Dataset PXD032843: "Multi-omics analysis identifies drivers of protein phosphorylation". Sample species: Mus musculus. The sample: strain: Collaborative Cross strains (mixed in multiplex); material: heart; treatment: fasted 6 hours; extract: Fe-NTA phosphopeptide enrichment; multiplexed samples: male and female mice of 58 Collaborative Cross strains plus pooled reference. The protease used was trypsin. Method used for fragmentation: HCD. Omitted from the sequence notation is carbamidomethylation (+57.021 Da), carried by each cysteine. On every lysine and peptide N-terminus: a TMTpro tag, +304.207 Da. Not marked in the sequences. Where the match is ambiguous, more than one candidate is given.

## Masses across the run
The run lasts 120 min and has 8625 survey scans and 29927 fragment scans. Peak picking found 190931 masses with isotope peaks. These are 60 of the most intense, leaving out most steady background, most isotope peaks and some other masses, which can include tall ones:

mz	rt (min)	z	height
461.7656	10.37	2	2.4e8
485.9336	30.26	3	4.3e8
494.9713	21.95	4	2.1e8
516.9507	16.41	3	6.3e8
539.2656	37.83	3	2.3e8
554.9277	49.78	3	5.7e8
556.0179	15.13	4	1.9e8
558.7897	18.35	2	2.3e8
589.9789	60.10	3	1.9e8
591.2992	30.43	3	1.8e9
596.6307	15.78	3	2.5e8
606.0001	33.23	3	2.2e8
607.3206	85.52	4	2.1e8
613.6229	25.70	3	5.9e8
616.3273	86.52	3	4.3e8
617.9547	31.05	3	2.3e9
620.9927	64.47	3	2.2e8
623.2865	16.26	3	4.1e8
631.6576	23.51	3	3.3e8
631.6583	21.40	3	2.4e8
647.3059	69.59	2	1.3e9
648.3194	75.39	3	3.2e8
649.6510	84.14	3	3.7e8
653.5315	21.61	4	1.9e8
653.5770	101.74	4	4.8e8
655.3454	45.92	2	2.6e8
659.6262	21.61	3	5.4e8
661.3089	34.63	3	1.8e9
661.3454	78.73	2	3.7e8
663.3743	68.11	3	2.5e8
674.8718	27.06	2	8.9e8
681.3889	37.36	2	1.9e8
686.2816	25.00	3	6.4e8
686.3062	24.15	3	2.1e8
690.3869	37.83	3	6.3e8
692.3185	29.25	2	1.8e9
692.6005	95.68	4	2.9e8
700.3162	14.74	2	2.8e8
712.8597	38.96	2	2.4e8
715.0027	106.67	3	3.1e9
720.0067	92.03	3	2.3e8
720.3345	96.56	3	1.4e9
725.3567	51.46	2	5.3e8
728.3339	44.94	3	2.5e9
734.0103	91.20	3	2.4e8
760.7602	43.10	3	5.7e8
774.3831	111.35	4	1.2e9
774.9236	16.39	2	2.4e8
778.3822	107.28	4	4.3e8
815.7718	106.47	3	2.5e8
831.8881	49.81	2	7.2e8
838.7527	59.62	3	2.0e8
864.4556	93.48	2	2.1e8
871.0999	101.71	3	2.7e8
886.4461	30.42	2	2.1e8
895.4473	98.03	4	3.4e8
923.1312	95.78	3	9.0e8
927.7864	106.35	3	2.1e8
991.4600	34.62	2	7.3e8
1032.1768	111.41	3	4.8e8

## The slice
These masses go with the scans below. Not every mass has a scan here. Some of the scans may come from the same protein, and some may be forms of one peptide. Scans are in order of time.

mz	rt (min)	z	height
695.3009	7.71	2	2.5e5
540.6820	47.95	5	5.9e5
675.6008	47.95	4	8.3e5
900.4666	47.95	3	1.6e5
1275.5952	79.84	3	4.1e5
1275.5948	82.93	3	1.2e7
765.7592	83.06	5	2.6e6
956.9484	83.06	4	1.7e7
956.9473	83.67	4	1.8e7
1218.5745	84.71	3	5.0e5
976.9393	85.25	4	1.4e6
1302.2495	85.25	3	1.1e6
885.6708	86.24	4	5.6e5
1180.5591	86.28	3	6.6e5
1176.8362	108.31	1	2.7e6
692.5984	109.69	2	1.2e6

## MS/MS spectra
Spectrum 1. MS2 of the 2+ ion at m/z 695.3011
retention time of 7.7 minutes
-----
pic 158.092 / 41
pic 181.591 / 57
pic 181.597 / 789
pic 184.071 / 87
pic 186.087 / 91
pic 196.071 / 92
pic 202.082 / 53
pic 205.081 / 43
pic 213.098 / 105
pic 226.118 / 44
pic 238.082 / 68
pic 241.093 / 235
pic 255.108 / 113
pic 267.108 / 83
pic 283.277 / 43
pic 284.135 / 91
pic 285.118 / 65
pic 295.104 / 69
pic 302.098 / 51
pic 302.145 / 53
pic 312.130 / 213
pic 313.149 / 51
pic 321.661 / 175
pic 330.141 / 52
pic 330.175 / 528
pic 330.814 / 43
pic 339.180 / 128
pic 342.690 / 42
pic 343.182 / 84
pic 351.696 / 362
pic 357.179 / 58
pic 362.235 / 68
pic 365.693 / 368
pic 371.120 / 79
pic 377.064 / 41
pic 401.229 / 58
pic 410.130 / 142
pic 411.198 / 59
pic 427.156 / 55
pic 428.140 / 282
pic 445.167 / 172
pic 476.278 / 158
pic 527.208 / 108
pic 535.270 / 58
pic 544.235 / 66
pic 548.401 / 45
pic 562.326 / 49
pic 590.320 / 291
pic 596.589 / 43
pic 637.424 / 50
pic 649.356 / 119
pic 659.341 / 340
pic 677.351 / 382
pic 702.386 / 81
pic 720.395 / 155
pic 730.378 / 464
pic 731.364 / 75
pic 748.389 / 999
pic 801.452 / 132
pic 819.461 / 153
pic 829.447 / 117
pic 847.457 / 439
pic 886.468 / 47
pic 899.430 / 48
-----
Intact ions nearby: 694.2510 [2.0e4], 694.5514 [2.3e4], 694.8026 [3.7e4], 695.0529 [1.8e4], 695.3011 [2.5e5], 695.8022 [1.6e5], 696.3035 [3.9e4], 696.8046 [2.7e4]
Assignment: GNNSAVGS[Phospho]NAD
Estimated probability: 0.99
Matched peaks:
| m/z | ion |
|---|---|
| 205.081 | y2 |
| 302.098 | y3-NH3 |
| 362.235 | b1 |
| 445.167 | y5-H3PO4 |
| 476.278 | b2 |
| 544.235 | y6-H3PO4 |
| 562.326 | a3 |
| 590.320 | b3 |
| 649.356 | a4 |
| 659.341 | b4-H2O |
| 677.351 | b4 |
| 720.395 | a5 |
| 730.378 | b5-H2O |
| 731.364 | b5-NH3 |
| 748.389 | b5 |
| 819.461 | a6 |
| 829.447 | b6-H2O |
| 847.457 | b6 |
| 886.468 | b7-H2O |

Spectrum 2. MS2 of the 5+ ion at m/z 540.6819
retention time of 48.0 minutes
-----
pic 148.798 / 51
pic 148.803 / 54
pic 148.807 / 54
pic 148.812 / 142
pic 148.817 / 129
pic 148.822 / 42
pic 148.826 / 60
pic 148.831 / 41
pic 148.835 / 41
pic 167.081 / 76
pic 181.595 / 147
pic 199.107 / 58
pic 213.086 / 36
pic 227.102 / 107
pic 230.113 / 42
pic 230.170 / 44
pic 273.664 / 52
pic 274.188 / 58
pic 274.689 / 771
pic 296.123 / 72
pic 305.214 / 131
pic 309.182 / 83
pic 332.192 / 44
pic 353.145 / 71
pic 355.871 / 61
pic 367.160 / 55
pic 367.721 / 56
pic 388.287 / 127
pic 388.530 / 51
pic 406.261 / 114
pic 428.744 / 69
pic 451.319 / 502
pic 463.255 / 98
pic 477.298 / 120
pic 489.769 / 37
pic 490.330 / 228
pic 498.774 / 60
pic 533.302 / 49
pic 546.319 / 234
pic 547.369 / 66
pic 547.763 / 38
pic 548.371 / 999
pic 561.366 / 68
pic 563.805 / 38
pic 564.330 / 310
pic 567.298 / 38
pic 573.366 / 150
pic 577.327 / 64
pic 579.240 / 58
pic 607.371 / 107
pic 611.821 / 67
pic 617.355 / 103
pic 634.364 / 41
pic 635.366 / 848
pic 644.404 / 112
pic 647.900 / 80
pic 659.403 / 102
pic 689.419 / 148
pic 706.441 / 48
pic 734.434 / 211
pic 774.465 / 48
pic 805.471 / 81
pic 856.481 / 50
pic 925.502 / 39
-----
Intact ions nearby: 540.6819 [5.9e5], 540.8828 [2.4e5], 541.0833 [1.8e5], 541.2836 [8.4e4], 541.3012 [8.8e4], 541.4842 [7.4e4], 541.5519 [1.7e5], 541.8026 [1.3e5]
Assignment: TASAVAGKT[Phospho]PDAS[Phospho]PEPK
Estimated probability: 0.99
Matched peaks:
| m/z | ion |
|---|---|
| 199.107 | internal PE-CO |
| 213.086 | internal PD |
| 227.102 | internal PE |
| 230.113 | internal ASA |
| 274.689 | y2 2+ |
| 305.214 | tag ion |
| 406.261 | b1 |
| 451.319 | y1 |
| 477.298 | b2 |
| 490.330 | internal GK |
| 546.319 | b3-H2O |
| 548.371 | y2 |
| 561.366 | internal AGK |
| 563.805 | y8-H3PO4 2+ |
| 564.330 | b3 |
| 607.371 | a4 |
| 617.355 | b4-H2O |
| 635.366 | b4 |
| 647.900 | b8 2+ |
| 659.403 | y3-H2O |
| 689.419 | b9-H3PO4 2+ |
| 706.441 | a5 |
| 734.434 | b5 |
| 774.465 | y4 |
| 805.471 | b6 |

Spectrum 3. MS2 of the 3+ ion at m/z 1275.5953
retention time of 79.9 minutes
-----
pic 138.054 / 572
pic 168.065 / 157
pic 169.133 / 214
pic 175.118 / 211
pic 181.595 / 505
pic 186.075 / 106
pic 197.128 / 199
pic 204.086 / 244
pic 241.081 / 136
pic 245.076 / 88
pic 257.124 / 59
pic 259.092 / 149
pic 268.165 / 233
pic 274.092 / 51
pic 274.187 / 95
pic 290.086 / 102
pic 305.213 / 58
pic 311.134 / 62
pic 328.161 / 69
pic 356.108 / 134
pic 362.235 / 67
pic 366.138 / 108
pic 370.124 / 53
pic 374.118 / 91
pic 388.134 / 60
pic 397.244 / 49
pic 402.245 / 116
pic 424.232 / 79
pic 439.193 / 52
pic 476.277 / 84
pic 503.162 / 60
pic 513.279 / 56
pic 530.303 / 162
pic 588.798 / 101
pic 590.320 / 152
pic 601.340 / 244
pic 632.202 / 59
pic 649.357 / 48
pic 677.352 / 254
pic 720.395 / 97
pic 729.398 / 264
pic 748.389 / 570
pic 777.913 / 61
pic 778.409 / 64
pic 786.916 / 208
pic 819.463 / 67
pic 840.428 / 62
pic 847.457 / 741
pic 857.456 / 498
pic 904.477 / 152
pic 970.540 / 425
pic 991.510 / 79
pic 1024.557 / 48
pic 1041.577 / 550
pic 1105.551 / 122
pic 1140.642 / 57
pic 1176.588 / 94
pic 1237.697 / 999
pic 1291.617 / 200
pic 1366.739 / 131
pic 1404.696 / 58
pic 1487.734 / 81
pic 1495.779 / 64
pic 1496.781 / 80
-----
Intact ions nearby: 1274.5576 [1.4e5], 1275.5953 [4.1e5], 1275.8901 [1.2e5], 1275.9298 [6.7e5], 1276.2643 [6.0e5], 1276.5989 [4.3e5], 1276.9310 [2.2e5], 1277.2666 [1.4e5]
Against scan 1, the neutral mass is about 2435.18 Da heavier. The peaks in common include that scan's b1, b2, b3, b4, b5 and b6.
Assignment: GNNSAVGSNADLT[Phospho]IEEDEEEEPVALQQAQQVR
Estimated probability: 0.99
Matched peaks:
| m/z | ion |
|---|---|
| 169.133 | internal PV-CO |
| 175.118 | y1 |
| 197.128 | internal PV |
| 241.081 | internal EE-H2O |
| 245.076 | internal ED |
| 257.124 | internal QQ |
| 259.092 | internal EE |
| 268.165 | internal PVA |
| 274.187 | y2 |
| 305.213 | tag ion |
| 328.161 | internal QQA |
| 356.108 | internal EED-H2O |
| 362.235 | b1 |
| 370.124 | internal EEE-H2O |
| 374.118 | internal EED |
| 388.134 | internal EEE |
| 402.245 | y3 |
| 476.277 | b2 |
| 503.162 | internal EEDE |
| 513.279 | y4-NH3 |
| 530.303 | y4 |
| 590.320 | b3 |
| 601.340 | y5 |
| 649.357 | a4 |
| 677.352 | b4 |
| 720.395 | a5 |
| 729.398 | y6 |
| 748.389 | b5 |
| 819.463 | a6 |
| 840.428 | y7-NH3 |
| 847.457 | b6 |
| 857.456 | y7 |
| 904.477 | b7 |
| 970.540 | y8 |
| 991.510 | b8 |
| 1024.557 | y9-NH3 |
| 1041.577 | y9 |
| 1105.551 | b9 |
| 1140.642 | y10 |
| 1176.588 | b10 |
| 1237.697 | y11 |
| 1291.617 | b11 |
| 1366.739 | y12 |
| 1404.696 | b12 |
| 1487.734 | b13-H3PO4 |
| 1495.779 | y13 |
| 1496.781 | y13 isotope |

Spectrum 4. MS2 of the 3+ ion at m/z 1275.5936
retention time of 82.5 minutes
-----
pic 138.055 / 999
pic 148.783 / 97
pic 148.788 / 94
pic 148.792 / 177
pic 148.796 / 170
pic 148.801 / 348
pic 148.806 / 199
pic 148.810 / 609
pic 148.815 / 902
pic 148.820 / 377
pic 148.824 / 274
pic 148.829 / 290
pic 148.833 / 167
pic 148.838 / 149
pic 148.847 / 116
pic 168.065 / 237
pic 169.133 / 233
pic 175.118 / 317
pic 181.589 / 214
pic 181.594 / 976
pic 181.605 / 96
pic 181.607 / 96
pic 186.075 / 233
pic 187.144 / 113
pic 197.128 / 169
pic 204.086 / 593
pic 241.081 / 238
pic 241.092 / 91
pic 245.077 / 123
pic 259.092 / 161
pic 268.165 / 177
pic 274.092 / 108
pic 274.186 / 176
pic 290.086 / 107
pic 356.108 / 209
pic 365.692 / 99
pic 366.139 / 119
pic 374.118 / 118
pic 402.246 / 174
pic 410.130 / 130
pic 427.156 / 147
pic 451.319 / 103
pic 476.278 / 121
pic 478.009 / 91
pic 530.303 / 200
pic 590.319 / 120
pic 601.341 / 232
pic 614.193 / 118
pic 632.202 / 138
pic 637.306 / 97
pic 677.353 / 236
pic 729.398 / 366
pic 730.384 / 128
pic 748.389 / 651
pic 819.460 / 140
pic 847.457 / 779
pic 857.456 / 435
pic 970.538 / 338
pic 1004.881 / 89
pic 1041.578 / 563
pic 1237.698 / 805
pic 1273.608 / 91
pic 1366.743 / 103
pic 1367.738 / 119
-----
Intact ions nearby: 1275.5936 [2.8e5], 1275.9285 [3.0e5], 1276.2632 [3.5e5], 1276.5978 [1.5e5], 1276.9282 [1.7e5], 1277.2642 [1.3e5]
The same precursor as scan 3, but 3 min later. A modification may sit on another residue here, which would move the fragments between the two sites. Shared peaks include that scan's y4, y5, y6, y7, y8, y9, y11 and y12.
Assignment: GNNSAVGS[Phospho]NADLTIEEDEEEEPVALQQAQQVR
Estimated probability: 0.99
Matched peaks:
| m/z | ion |
|---|---|
| 175.118 | y1 |
| 268.165 | internal PVA |
| 274.186 | y2 |
| 356.108 | internal EED-H2O |
| 374.118 | internal EED |
| 402.246 | y3 |
| 476.278 | b2 |
| 530.303 | y4 |
| 590.319 | b3 |
| 601.341 | y5 |
| 677.353 | b4 |
| 729.398 | y6 |
| 730.384 | b5-H2O |
| 748.389 | b5 |
| 819.460 | a6 |
| 847.457 | b6 |
| 857.456 | y7 |
| 970.538 | y8 |
| 1041.578 | y9 |
| 1237.698 | y11 |
| 1273.608 | b11-H3PO4 |
| 1366.743 | y12 |
| 1367.738 | y12 isotope |

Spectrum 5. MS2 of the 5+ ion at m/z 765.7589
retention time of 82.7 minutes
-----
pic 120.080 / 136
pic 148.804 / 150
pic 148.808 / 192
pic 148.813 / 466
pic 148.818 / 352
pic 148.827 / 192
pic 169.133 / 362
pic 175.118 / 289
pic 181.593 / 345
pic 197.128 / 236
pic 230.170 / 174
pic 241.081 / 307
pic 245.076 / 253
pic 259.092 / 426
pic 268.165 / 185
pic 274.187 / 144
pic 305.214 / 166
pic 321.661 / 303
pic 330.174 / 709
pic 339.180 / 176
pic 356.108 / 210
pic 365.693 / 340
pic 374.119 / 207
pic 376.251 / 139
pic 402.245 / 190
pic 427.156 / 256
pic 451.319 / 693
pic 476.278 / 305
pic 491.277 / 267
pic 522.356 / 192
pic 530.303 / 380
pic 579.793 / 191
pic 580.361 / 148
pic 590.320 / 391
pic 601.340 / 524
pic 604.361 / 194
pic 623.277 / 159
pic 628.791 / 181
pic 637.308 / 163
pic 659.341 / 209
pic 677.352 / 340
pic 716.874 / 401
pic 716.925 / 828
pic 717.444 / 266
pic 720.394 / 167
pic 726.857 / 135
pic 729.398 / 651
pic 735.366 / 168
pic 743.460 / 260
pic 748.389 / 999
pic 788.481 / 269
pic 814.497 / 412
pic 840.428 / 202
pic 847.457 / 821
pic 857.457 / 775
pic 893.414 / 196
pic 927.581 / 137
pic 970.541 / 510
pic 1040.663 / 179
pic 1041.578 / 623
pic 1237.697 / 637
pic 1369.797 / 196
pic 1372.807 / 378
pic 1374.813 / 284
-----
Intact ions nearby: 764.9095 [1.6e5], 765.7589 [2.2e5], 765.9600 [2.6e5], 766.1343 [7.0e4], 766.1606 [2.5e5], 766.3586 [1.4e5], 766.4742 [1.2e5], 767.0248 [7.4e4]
The same neutral mass as scan 4, in a different charge state and at about the same time. Recurring here: scan 4's y3, y4, y5, y6, y7, y8, y9 and y11.
Assignment: GNNSAVGS[Phospho]NADLTIEEDEEEEPVALQQAQQVR
Estimated probability: 0.90
Matched peaks:
| m/z | ion |
|---|---|
| 175.118 | y1 |
| 268.165 | internal PVA |
| 274.187 | y2 |
| 305.214 | tag ion |
| 356.108 | internal EED-H2O |
| 374.119 | internal EED |
| 402.245 | y3 |
| 476.278 | b2 |
| 530.303 | y4 |
| 590.320 | b3 |
| 601.340 | y5 |
| 659.341 | b4-H2O |
| 677.352 | b4 |
| 720.394 | a5 |
| 729.398 | y6 |
| 748.389 | b5 |
| 840.428 | y7-NH3 |
| 847.457 | b6 |
| 857.457 | y7 |
| 970.541 | y8 |
| 1041.578 | y9 |
| 1237.697 | y11 |

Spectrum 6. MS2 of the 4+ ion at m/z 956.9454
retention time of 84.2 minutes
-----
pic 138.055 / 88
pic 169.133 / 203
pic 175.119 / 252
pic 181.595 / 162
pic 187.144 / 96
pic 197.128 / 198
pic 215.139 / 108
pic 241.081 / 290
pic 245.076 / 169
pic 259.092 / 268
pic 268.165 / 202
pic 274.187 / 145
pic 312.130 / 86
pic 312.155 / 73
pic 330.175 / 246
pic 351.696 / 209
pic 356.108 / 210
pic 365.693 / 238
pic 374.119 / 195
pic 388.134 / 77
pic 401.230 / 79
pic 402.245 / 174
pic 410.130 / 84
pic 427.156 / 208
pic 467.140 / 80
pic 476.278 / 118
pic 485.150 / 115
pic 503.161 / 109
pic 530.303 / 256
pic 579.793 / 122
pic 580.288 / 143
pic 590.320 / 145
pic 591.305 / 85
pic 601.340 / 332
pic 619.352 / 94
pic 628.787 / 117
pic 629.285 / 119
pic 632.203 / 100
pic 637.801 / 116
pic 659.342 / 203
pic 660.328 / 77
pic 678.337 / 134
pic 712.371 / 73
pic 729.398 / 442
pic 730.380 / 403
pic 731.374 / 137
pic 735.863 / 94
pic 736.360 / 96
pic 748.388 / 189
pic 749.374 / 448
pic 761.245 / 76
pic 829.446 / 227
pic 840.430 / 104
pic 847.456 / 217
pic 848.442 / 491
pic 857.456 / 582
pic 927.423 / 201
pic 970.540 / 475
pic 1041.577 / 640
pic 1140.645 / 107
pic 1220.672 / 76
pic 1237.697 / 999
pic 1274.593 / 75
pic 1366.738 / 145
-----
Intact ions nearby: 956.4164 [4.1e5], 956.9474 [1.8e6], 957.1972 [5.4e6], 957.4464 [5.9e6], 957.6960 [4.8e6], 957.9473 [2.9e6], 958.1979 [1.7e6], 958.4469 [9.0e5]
Same neutral mass as scan 5, in a different charge state. A modification may sit on another residue here, which would move the fragments between the two sites. Shared peaks include scan 5's y3, y4, y5, y6, y7, y8, y9 and y11.
Assignment: GNNS[Phospho]AVGSNADLTIEEDEEEEPVALQQAQQVR
Estimated probability: 0.70
Alternative assignments: GNNSAVGS[Phospho]NADLTIEEDEEEEPVALQQAQQVR (prob. 0.30)
The fragments leave the site open.
Matched peaks, assuming the first:
| m/z | ion |
|---|---|
| 169.133 | internal PV-CO |
| 175.119 | y1 |
| 187.144 | internal LT-CO |
| 197.128 | internal PV |
| 215.139 | internal LT |
| 241.081 | internal EE-H2O |
| 245.076 | internal ED |
| 259.092 | internal EE |
| 268.165 | internal PVA |
| 274.187 | y2 |
| 356.108 | internal EED-H2O |
| 374.119 | internal EED |
| 388.134 | internal EEE |
| 402.245 | y3 |
| 476.278 | b2 |
| 503.161 | internal EEDE |
| 530.303 | y4 |
| 590.320 | b3 |
| 601.340 | y5 |
| 619.352 | y11 2+ |
| 659.342 | b4-H3PO4 |
| 712.371 | y6-NH3 |
| 729.398 | y6 |
| 730.380 | b5-H3PO4 |
| 748.388 | y13 2+ |
| 829.446 | b6-H3PO4 |
| 840.430 | y7-NH3 |
| 857.456 | y7 |
| 927.423 | b6 |
| 970.540 | y8 |
| 1041.577 | y9 |
| 1140.645 | y10 |
| 1220.672 | y11-NH3 |
| 1237.697 | y11 |
| 1366.738 | y12 |

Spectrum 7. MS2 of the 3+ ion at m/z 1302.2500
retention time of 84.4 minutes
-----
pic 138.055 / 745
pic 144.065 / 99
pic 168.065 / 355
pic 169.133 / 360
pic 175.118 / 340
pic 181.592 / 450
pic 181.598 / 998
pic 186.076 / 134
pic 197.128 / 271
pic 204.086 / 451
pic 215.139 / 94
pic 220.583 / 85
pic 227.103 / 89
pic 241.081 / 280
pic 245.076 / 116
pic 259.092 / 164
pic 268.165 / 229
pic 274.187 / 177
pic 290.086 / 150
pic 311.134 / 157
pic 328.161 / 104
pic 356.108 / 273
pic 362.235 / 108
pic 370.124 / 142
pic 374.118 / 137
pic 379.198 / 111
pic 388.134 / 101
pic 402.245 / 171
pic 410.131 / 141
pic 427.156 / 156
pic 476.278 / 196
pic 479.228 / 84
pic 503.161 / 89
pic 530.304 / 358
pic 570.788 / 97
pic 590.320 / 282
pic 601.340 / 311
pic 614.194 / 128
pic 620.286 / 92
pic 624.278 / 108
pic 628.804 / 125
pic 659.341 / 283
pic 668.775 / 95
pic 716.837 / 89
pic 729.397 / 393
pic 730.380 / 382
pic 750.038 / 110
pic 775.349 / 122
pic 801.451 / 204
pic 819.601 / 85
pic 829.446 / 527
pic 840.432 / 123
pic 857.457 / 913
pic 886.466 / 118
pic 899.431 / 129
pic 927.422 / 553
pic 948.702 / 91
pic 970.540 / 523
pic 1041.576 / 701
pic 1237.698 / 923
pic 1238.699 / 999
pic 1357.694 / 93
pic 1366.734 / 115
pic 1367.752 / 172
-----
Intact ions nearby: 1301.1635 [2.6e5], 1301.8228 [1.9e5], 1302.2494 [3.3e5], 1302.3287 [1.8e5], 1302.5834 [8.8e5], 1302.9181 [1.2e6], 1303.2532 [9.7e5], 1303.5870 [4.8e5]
Against scan 3, the neutral mass is about 79.96 Da heavier. The peaks in common include that scan's y4, y5, y6, y7, y8, y9, y11 and y12. Moved by the same mass: scan 3's b6 to 927.422.
Assignment: GNNS[Phospho]AVGS[Phospho]NADLTIEEDEEEEPVALQQAQQVR
Estimated probability: 0.85
Alternative assignments: GNNS[Phospho]AVGSNADLT[Phospho]IEEDEEEEPVALQQAQQVR (prob. 0.15)
The fragments leave the site open.
Matched peaks, assuming the first:
| m/z | ion |
|---|---|
| 169.133 | internal PV-CO |
| 175.118 | y1 |
| 197.128 | internal PV |
| 215.139 | internal LT |
| 227.103 | internal EP |
| 241.081 | internal EE-H2O |
| 245.076 | internal ED |
| 259.092 | internal EE |
| 268.165 | internal PVA |
| 274.187 | y2 |
| 328.161 | internal QQA |
| 356.108 | internal EED-H2O |
| 362.235 | b1 |
| 370.124 | internal EEE-H2O |
| 374.118 | internal EED |
| 388.134 | internal EEE |
| 402.245 | y3 |
| 476.278 | b2 |
| 503.161 | internal EEDE |
| 530.304 | y4 |
| 590.320 | b3 |
| 601.340 | y5 |
| 659.341 | b4-H3PO4 |
| 729.397 | y6 |
| 730.380 | b5-H3PO4 |
| 829.446 | b6-H3PO4 |
| 840.432 | y7-NH3 |
| 857.457 | y7 |
| 886.466 | b7-H3PO4 |
| 899.431 | a6 |
| 927.422 | b6 |
| 970.540 | y8 |
| 1041.576 | y9 |
| 1237.698 | y11 |
| 1238.699 | y11 isotope |
| 1366.734 | y12 |

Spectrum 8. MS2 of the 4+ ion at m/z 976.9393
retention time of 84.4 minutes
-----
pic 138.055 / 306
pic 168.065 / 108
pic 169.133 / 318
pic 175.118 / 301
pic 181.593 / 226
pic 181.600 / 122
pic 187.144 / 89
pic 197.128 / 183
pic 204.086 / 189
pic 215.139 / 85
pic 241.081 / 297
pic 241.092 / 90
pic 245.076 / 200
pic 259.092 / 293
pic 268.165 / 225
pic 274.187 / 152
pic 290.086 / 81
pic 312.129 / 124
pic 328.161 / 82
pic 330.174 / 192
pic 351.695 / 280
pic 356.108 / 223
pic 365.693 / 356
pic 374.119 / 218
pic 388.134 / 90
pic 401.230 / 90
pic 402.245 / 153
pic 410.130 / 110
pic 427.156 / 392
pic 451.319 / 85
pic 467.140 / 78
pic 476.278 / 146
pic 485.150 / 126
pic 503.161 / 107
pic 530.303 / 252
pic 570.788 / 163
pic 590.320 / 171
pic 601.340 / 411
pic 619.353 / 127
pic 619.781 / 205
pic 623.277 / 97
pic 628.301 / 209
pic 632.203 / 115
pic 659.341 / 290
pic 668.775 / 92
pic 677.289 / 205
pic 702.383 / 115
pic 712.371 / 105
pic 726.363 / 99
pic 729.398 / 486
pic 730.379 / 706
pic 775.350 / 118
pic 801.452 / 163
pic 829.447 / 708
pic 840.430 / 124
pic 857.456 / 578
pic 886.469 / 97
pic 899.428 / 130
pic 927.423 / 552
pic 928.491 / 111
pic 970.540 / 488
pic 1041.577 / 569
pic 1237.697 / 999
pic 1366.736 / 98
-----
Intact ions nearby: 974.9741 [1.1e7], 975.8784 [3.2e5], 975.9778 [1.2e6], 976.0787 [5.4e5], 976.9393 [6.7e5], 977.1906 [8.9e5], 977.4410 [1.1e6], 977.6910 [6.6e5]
Same neutral mass as scan 7, in a different charge state and at about the same time. Recurring here: that scan's y4, y5, y6, y7, y8, y9, y11 and y12.
Assignment: GNNS[Phospho]AVGS[Phospho]NADLTIEEDEEEEPVALQQAQQVR
Estimated probability: 0.98
Matched peaks:
| m/z | ion |
|---|---|
| 169.133 | internal PV-CO |
| 175.118 | y1 |
| 187.144 | internal LT-CO |
| 197.128 | internal PV |
| 215.139 | internal LT |
| 241.081 | internal EE-H2O |
| 245.076 | internal ED |
| 259.092 | internal EE |
| 268.165 | internal PVA |
| 274.187 | y2 |
| 328.161 | internal QQA |
| 356.108 | internal EED-H2O |
| 374.119 | internal EED |
| 388.134 | internal EEE |
| 402.245 | y3 |
| 476.278 | b2 |
| 503.161 | internal EEDE |
| 530.303 | y4 |
| 590.320 | b3 |
| 601.340 | y5 |
| 619.353 | y11 2+ |
| 659.341 | b4-H3PO4 |
| 712.371 | y6-NH3 |
| 729.398 | y6 |
| 730.379 | b5-H3PO4 |
| 829.447 | b6-H3PO4 |
| 840.430 | y7-NH3 |
| 857.456 | y7 |
| 886.469 | b7-H3PO4 |
| 899.428 | a6 |
| 927.423 | b6 |
| 970.540 | y8 |
| 1041.577 | y9 |
| 1237.697 | y11 |
| 1366.736 | y12 |

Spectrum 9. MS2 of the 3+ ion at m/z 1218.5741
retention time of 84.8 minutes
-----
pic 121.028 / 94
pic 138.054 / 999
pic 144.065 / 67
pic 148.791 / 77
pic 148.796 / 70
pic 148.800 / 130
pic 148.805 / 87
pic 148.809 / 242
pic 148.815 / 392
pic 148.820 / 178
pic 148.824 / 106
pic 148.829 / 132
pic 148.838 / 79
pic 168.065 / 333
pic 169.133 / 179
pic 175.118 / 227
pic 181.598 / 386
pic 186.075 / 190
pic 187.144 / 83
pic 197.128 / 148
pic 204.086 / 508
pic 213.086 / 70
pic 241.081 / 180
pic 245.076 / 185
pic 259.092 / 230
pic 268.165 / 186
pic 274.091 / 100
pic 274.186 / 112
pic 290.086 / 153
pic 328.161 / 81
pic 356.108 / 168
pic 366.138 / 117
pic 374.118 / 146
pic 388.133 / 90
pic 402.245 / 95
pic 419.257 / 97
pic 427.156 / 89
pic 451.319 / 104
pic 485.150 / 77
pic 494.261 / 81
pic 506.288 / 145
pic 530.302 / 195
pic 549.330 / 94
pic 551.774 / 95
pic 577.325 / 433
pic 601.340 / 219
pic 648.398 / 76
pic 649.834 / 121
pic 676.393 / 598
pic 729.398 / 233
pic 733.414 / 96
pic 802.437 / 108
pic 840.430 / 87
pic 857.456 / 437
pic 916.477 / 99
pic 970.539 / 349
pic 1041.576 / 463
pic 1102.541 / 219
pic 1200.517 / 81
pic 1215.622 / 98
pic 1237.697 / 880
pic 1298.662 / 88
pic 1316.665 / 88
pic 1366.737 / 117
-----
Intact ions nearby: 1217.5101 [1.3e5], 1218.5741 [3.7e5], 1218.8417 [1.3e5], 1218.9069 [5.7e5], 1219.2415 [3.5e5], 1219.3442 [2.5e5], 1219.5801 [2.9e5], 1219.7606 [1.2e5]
Against scan 5, the neutral mass is about 171.06 Da lighter. The peaks in common include scan 5's y3, y4, y5, y6, y7, y8, y9 and y11. Shifted by that mass: scan 5's b3 to 419.257 (b1 here), b4 to 506.288 (b2 here), b5 to 577.325 (b3 here), b6 to 676.393 (b4 here).
Assignment: NSAVGS[Phospho]NADLTIEEDEEEEPVALQQAQQVR
Estimated probability: 0.99
Matched peaks:
| m/z | ion |
|---|---|
| 169.133 | internal PV-CO |
| 175.118 | y1 |
| 197.128 | internal PV |
| 241.081 | internal EE-H2O |
| 245.076 | internal ED |
| 259.092 | internal EE |
| 268.165 | internal PVA |
| 274.186 | y2 |
| 328.161 | internal QQA |
| 356.108 | internal EED-H2O |
| 374.118 | internal EED |
| 388.133 | internal EEE |
| 402.245 | y3 |
| 419.257 | b1 |
| 506.288 | b2 |
| 530.302 | y4 |
| 549.330 | a3 |
| 577.325 | b3 |
| 601.340 | y5 |
| 648.398 | a4 |
| 676.393 | b4 |
| 729.398 | y6 |
| 733.414 | b5 |
| 802.437 | b6-H3PO4 |
| 840.430 | y7-NH3 |
| 857.456 | y7 |
| 916.477 | b7-H3PO4 |
| 970.539 | y8 |
| 1041.576 | y9 |
| 1102.541 | b9-H3PO4 |
| 1200.517 | b9 |
| 1215.622 | b10-H3PO4 |
| 1237.697 | y11 |
| 1316.665 | b11-H3PO4 |
| 1366.737 | y12 |

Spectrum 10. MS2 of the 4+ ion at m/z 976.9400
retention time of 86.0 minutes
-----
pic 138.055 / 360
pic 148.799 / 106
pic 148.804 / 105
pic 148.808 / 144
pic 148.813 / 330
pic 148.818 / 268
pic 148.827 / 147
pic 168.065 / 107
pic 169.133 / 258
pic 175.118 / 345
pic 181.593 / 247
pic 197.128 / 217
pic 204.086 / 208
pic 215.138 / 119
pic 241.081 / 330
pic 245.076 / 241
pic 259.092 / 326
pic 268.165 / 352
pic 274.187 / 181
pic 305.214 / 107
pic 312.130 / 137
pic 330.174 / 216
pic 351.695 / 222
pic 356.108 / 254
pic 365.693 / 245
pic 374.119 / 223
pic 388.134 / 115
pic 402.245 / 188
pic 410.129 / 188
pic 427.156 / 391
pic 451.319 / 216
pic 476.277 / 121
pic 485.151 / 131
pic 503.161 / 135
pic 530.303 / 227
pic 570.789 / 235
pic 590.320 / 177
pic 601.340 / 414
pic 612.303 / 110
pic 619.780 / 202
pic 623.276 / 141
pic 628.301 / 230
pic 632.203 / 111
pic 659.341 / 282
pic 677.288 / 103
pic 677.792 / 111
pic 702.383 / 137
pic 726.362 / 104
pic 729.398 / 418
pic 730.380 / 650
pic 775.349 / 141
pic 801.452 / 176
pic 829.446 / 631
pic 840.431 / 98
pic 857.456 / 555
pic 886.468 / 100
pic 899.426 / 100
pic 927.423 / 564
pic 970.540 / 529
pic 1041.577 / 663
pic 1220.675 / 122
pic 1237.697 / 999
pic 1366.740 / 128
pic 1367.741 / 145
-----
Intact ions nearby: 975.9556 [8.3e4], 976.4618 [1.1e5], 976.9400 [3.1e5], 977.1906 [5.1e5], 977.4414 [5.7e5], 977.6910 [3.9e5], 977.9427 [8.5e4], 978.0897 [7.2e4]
The same neutral mass as scan 7, in a different charge state, but 2 min later. The peaks in common include that scan's y4, y5, y6, y7, y8, y9, y11 and y12.
Assignment: GNNS[Phospho]AVGS[Phospho]NADLTIEEDEEEEPVALQQAQQVR
Estimated probability: 0.98
Matched peaks:
| m/z | ion |
|---|---|
| 169.133 | internal PV-CO |
| 175.118 | y1 |
| 197.128 | internal PV |
| 215.138 | internal LT |
| 241.081 | internal EE-H2O |
| 245.076 | internal ED |
| 259.092 | internal EE |
| 268.165 | internal PVA |
| 274.187 | y2 |
| 305.214 | tag ion |
| 356.108 | internal EED-H2O |
| 374.119 | internal EED |
| 388.134 | internal EEE |
| 402.245 | y3 |
| 476.277 | b2 |
| 503.161 | internal EEDE |
| 530.303 | y4 |
| 590.320 | b3 |
| 601.340 | y5 |
| 659.341 | b4-H3PO4 |
| 729.398 | y6 |
| 730.380 | b5-H3PO4 |
| 829.446 | b6-H3PO4 |
| 840.431 | y7-NH3 |
| 857.456 | y7 |
| 886.468 | b7-H3PO4 |
| 899.426 | a6 |
| 927.423 | b6 |
| 970.540 | y8 |
| 1041.577 | y9 |
| 1220.675 | y11-NH3 |
| 1237.697 | y11 |
| 1366.740 | y12 |
| 1367.741 | y12 isotope |

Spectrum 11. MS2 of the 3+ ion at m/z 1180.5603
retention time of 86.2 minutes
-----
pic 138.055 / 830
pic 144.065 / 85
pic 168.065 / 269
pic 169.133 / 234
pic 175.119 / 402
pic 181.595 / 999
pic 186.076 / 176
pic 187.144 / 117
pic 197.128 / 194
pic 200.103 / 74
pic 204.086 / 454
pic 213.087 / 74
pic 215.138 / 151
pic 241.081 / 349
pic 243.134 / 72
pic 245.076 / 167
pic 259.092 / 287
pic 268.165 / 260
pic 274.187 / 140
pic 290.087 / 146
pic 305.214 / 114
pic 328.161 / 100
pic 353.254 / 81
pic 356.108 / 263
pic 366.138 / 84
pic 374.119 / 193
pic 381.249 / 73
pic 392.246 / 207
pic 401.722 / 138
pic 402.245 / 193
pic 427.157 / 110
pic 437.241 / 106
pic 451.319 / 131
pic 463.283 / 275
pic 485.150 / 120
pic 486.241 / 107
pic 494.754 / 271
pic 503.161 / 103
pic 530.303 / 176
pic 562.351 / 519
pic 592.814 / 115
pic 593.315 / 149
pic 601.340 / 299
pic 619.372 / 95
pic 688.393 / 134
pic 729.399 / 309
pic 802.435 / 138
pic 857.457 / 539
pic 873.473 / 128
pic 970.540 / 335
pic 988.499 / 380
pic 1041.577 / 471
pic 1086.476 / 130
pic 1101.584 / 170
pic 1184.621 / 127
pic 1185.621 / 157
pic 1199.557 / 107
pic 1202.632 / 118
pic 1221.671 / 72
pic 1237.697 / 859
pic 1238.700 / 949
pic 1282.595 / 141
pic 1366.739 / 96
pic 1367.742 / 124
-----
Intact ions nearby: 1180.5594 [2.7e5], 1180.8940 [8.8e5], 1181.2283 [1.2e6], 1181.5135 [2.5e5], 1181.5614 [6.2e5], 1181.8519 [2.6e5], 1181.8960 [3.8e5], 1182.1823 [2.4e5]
Against scan 9, this peptide measures about 114.04 Da lighter. The peaks in common include that scan's y4, y5, y6, y7, y8, y9, y11 and y12. Moved by the same mass: that scan's b2 to 392.246 (b1 here), b3 to 463.283 (b2 here), b4 to 562.351 (b3 here), b5 to 619.372 (b4 here), b9 to 1086.476 (b8 here).
Assignment: SAVGS[Phospho]NADLTIEEDEEEEPVALQQAQQVR
Estimated probability: 0.99
Matched peaks:
| m/z | ion |
|---|---|
| 169.133 | internal PV-CO |
| 175.119 | y1 |
| 187.144 | internal LT-CO |
| 197.128 | internal PV |
| 200.103 | internal QA |
| 215.138 | internal LT |
| 241.081 | internal EE-H2O |
| 243.134 | internal IE |
| 245.076 | internal ED |
| 259.092 | internal EE |
| 268.165 | internal PVA |
| 274.187 | y2 |
| 305.214 | tag ion |
| 328.161 | internal QQA |
| 356.108 | internal EED-H2O |
| 374.119 | internal EED |
| 381.249 | internal PVAL |
| 392.246 | b1 |
| 402.245 | y3 |
| 463.283 | b2 |
| 503.161 | internal EEDE |
| 530.303 | y4 |
| 562.351 | b3 |
| 601.340 | y5 |
| 619.372 | b4 |
| 688.393 | b5-H3PO4 |
| 729.399 | y6 |
| 802.435 | b6-H3PO4 |
| 857.457 | y7 |
| 873.473 | b7-H3PO4 |
| 970.540 | y8 |
| 988.499 | b8-H3PO4 |
| 1041.577 | y9 |
| 1086.476 | b8 |
| 1101.584 | b9-H3PO4 |
| 1199.557 | b9 |
| 1202.632 | b10-H3PO4 |
| 1237.697 | y11 |
| 1238.700 | y11 isotope |
| 1282.595 | b10-H2O |
| 1366.739 | y12 |
| 1367.742 | y12 isotope |

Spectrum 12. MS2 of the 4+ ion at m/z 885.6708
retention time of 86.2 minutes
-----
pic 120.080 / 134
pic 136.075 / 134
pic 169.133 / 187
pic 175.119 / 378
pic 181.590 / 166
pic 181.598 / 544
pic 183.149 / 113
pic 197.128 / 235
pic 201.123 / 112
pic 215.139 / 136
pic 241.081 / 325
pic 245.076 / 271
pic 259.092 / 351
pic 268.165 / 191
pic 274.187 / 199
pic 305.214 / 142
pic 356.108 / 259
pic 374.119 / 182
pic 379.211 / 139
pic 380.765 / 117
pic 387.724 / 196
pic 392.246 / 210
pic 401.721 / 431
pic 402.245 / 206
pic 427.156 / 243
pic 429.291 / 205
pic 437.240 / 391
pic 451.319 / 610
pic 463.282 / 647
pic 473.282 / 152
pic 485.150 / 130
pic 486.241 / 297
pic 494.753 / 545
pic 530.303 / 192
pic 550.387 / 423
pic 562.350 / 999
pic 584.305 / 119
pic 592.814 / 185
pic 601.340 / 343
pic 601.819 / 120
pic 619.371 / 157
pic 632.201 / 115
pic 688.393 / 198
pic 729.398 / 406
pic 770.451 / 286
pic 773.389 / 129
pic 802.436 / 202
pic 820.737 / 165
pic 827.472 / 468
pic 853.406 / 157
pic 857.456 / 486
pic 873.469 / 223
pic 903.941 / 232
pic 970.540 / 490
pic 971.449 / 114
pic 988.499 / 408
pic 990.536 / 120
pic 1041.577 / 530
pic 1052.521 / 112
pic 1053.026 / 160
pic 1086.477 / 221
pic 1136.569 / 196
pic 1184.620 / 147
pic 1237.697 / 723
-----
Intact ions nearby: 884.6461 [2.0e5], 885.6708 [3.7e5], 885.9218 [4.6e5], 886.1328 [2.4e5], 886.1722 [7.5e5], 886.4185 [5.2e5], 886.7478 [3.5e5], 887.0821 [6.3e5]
Same neutral mass as scan 11, at another charge and at about the same time. The peaks in common include scan 11's y3, y4, y5, y6, y7, y8, y9 and y11.
Assignment: SAVGS[Phospho]NADLTIEEDEEEEPVALQQAQQVR
Estimated probability: 0.99
Matched peaks:
| m/z | ion |
|---|---|
| 169.133 | internal PV-CO |
| 175.119 | y1 |
| 197.128 | internal PV |
| 215.139 | internal LT |
| 241.081 | internal EE-H2O |
| 245.076 | internal ED |
| 259.092 | internal EE |
| 268.165 | internal PVA |
| 274.187 | y2 |
| 305.214 | tag ion |
| 356.108 | internal EED-H2O |
| 374.119 | internal EED |
| 392.246 | b1 |
| 402.245 | y3 |
| 463.282 | b2 |
| 530.303 | y4 |
| 562.350 | b3 |
| 601.340 | y5 |
| 619.371 | b4 |
| 688.393 | b5-H3PO4 |
| 729.398 | y6 |
| 802.436 | b6-H3PO4 |
| 857.456 | y7 |
| 873.469 | b7-H3PO4 |
| 970.540 | y8 |
| 971.449 | b7 |
| 988.499 | b8-H3PO4 |
| 1041.577 | y9 |
| 1086.477 | b8 |
| 1237.697 | y11 |

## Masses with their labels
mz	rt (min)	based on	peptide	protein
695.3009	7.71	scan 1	GNNSAVGS[Phospho]NAD	Cavin2
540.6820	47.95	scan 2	TASAVAGKT[Phospho]PDAS[Phospho]PEPK	Psmd1
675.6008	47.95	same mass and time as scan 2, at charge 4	TASAVAGKT[Phospho]PDAS[Phospho]PEPK	Psmd1
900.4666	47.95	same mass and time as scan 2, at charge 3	TASAVAGKT[Phospho]PDAS[Phospho]PEPK	Psmd1
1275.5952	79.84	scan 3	GNNSAVGSNADLT[Phospho]IEEDEEEEPVALQQAQQVR	Cavin2
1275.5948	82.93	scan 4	GNNSAVGS[Phospho]NADLTIEEDEEEEPVALQQAQQVR	Cavin2
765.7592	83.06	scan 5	GNNSAVGS[Phospho]NADLTIEEDEEEEPVALQQAQQVR	Cavin2
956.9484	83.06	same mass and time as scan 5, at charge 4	GNNSAVGS[Phospho]NADLTIEEDEEEEPVALQQAQQVR	Cavin2
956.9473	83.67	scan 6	GNNS[Phospho]AVGSNADLTIEEDEEEEPVALQQAQQVR (site uncertain)	Cavin2
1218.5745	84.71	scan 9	NSAVGS[Phospho]NADLTIEEDEEEEPVALQQAQQVR	Cavin2
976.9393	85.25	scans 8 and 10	GNNS[Phospho]AVGS[Phospho]NADLTIEEDEEEEPVALQQAQQVR	Cavin2
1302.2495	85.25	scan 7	GNNS[Phospho]AVGS[Phospho]NADLTIEEDEEEEPVALQQAQQVR (site uncertain)	Cavin2
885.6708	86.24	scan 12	SAVGS[Phospho]NADLTIEEDEEEEPVALQQAQQVR	Cavin2
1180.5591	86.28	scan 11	SAVGS[Phospho]NADLTIEEDEEEEPVALQQAQQVR	Cavin2
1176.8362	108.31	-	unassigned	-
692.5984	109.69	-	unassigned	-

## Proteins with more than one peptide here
- Scans 1, 3, 4, 5, 6, 7, 8, 9, 10, 11 and 12: 4 peptides of Caveolae-associated protein 2 (Cavin2, Q63918). These scans cover residues 356-387 of its 418 residues.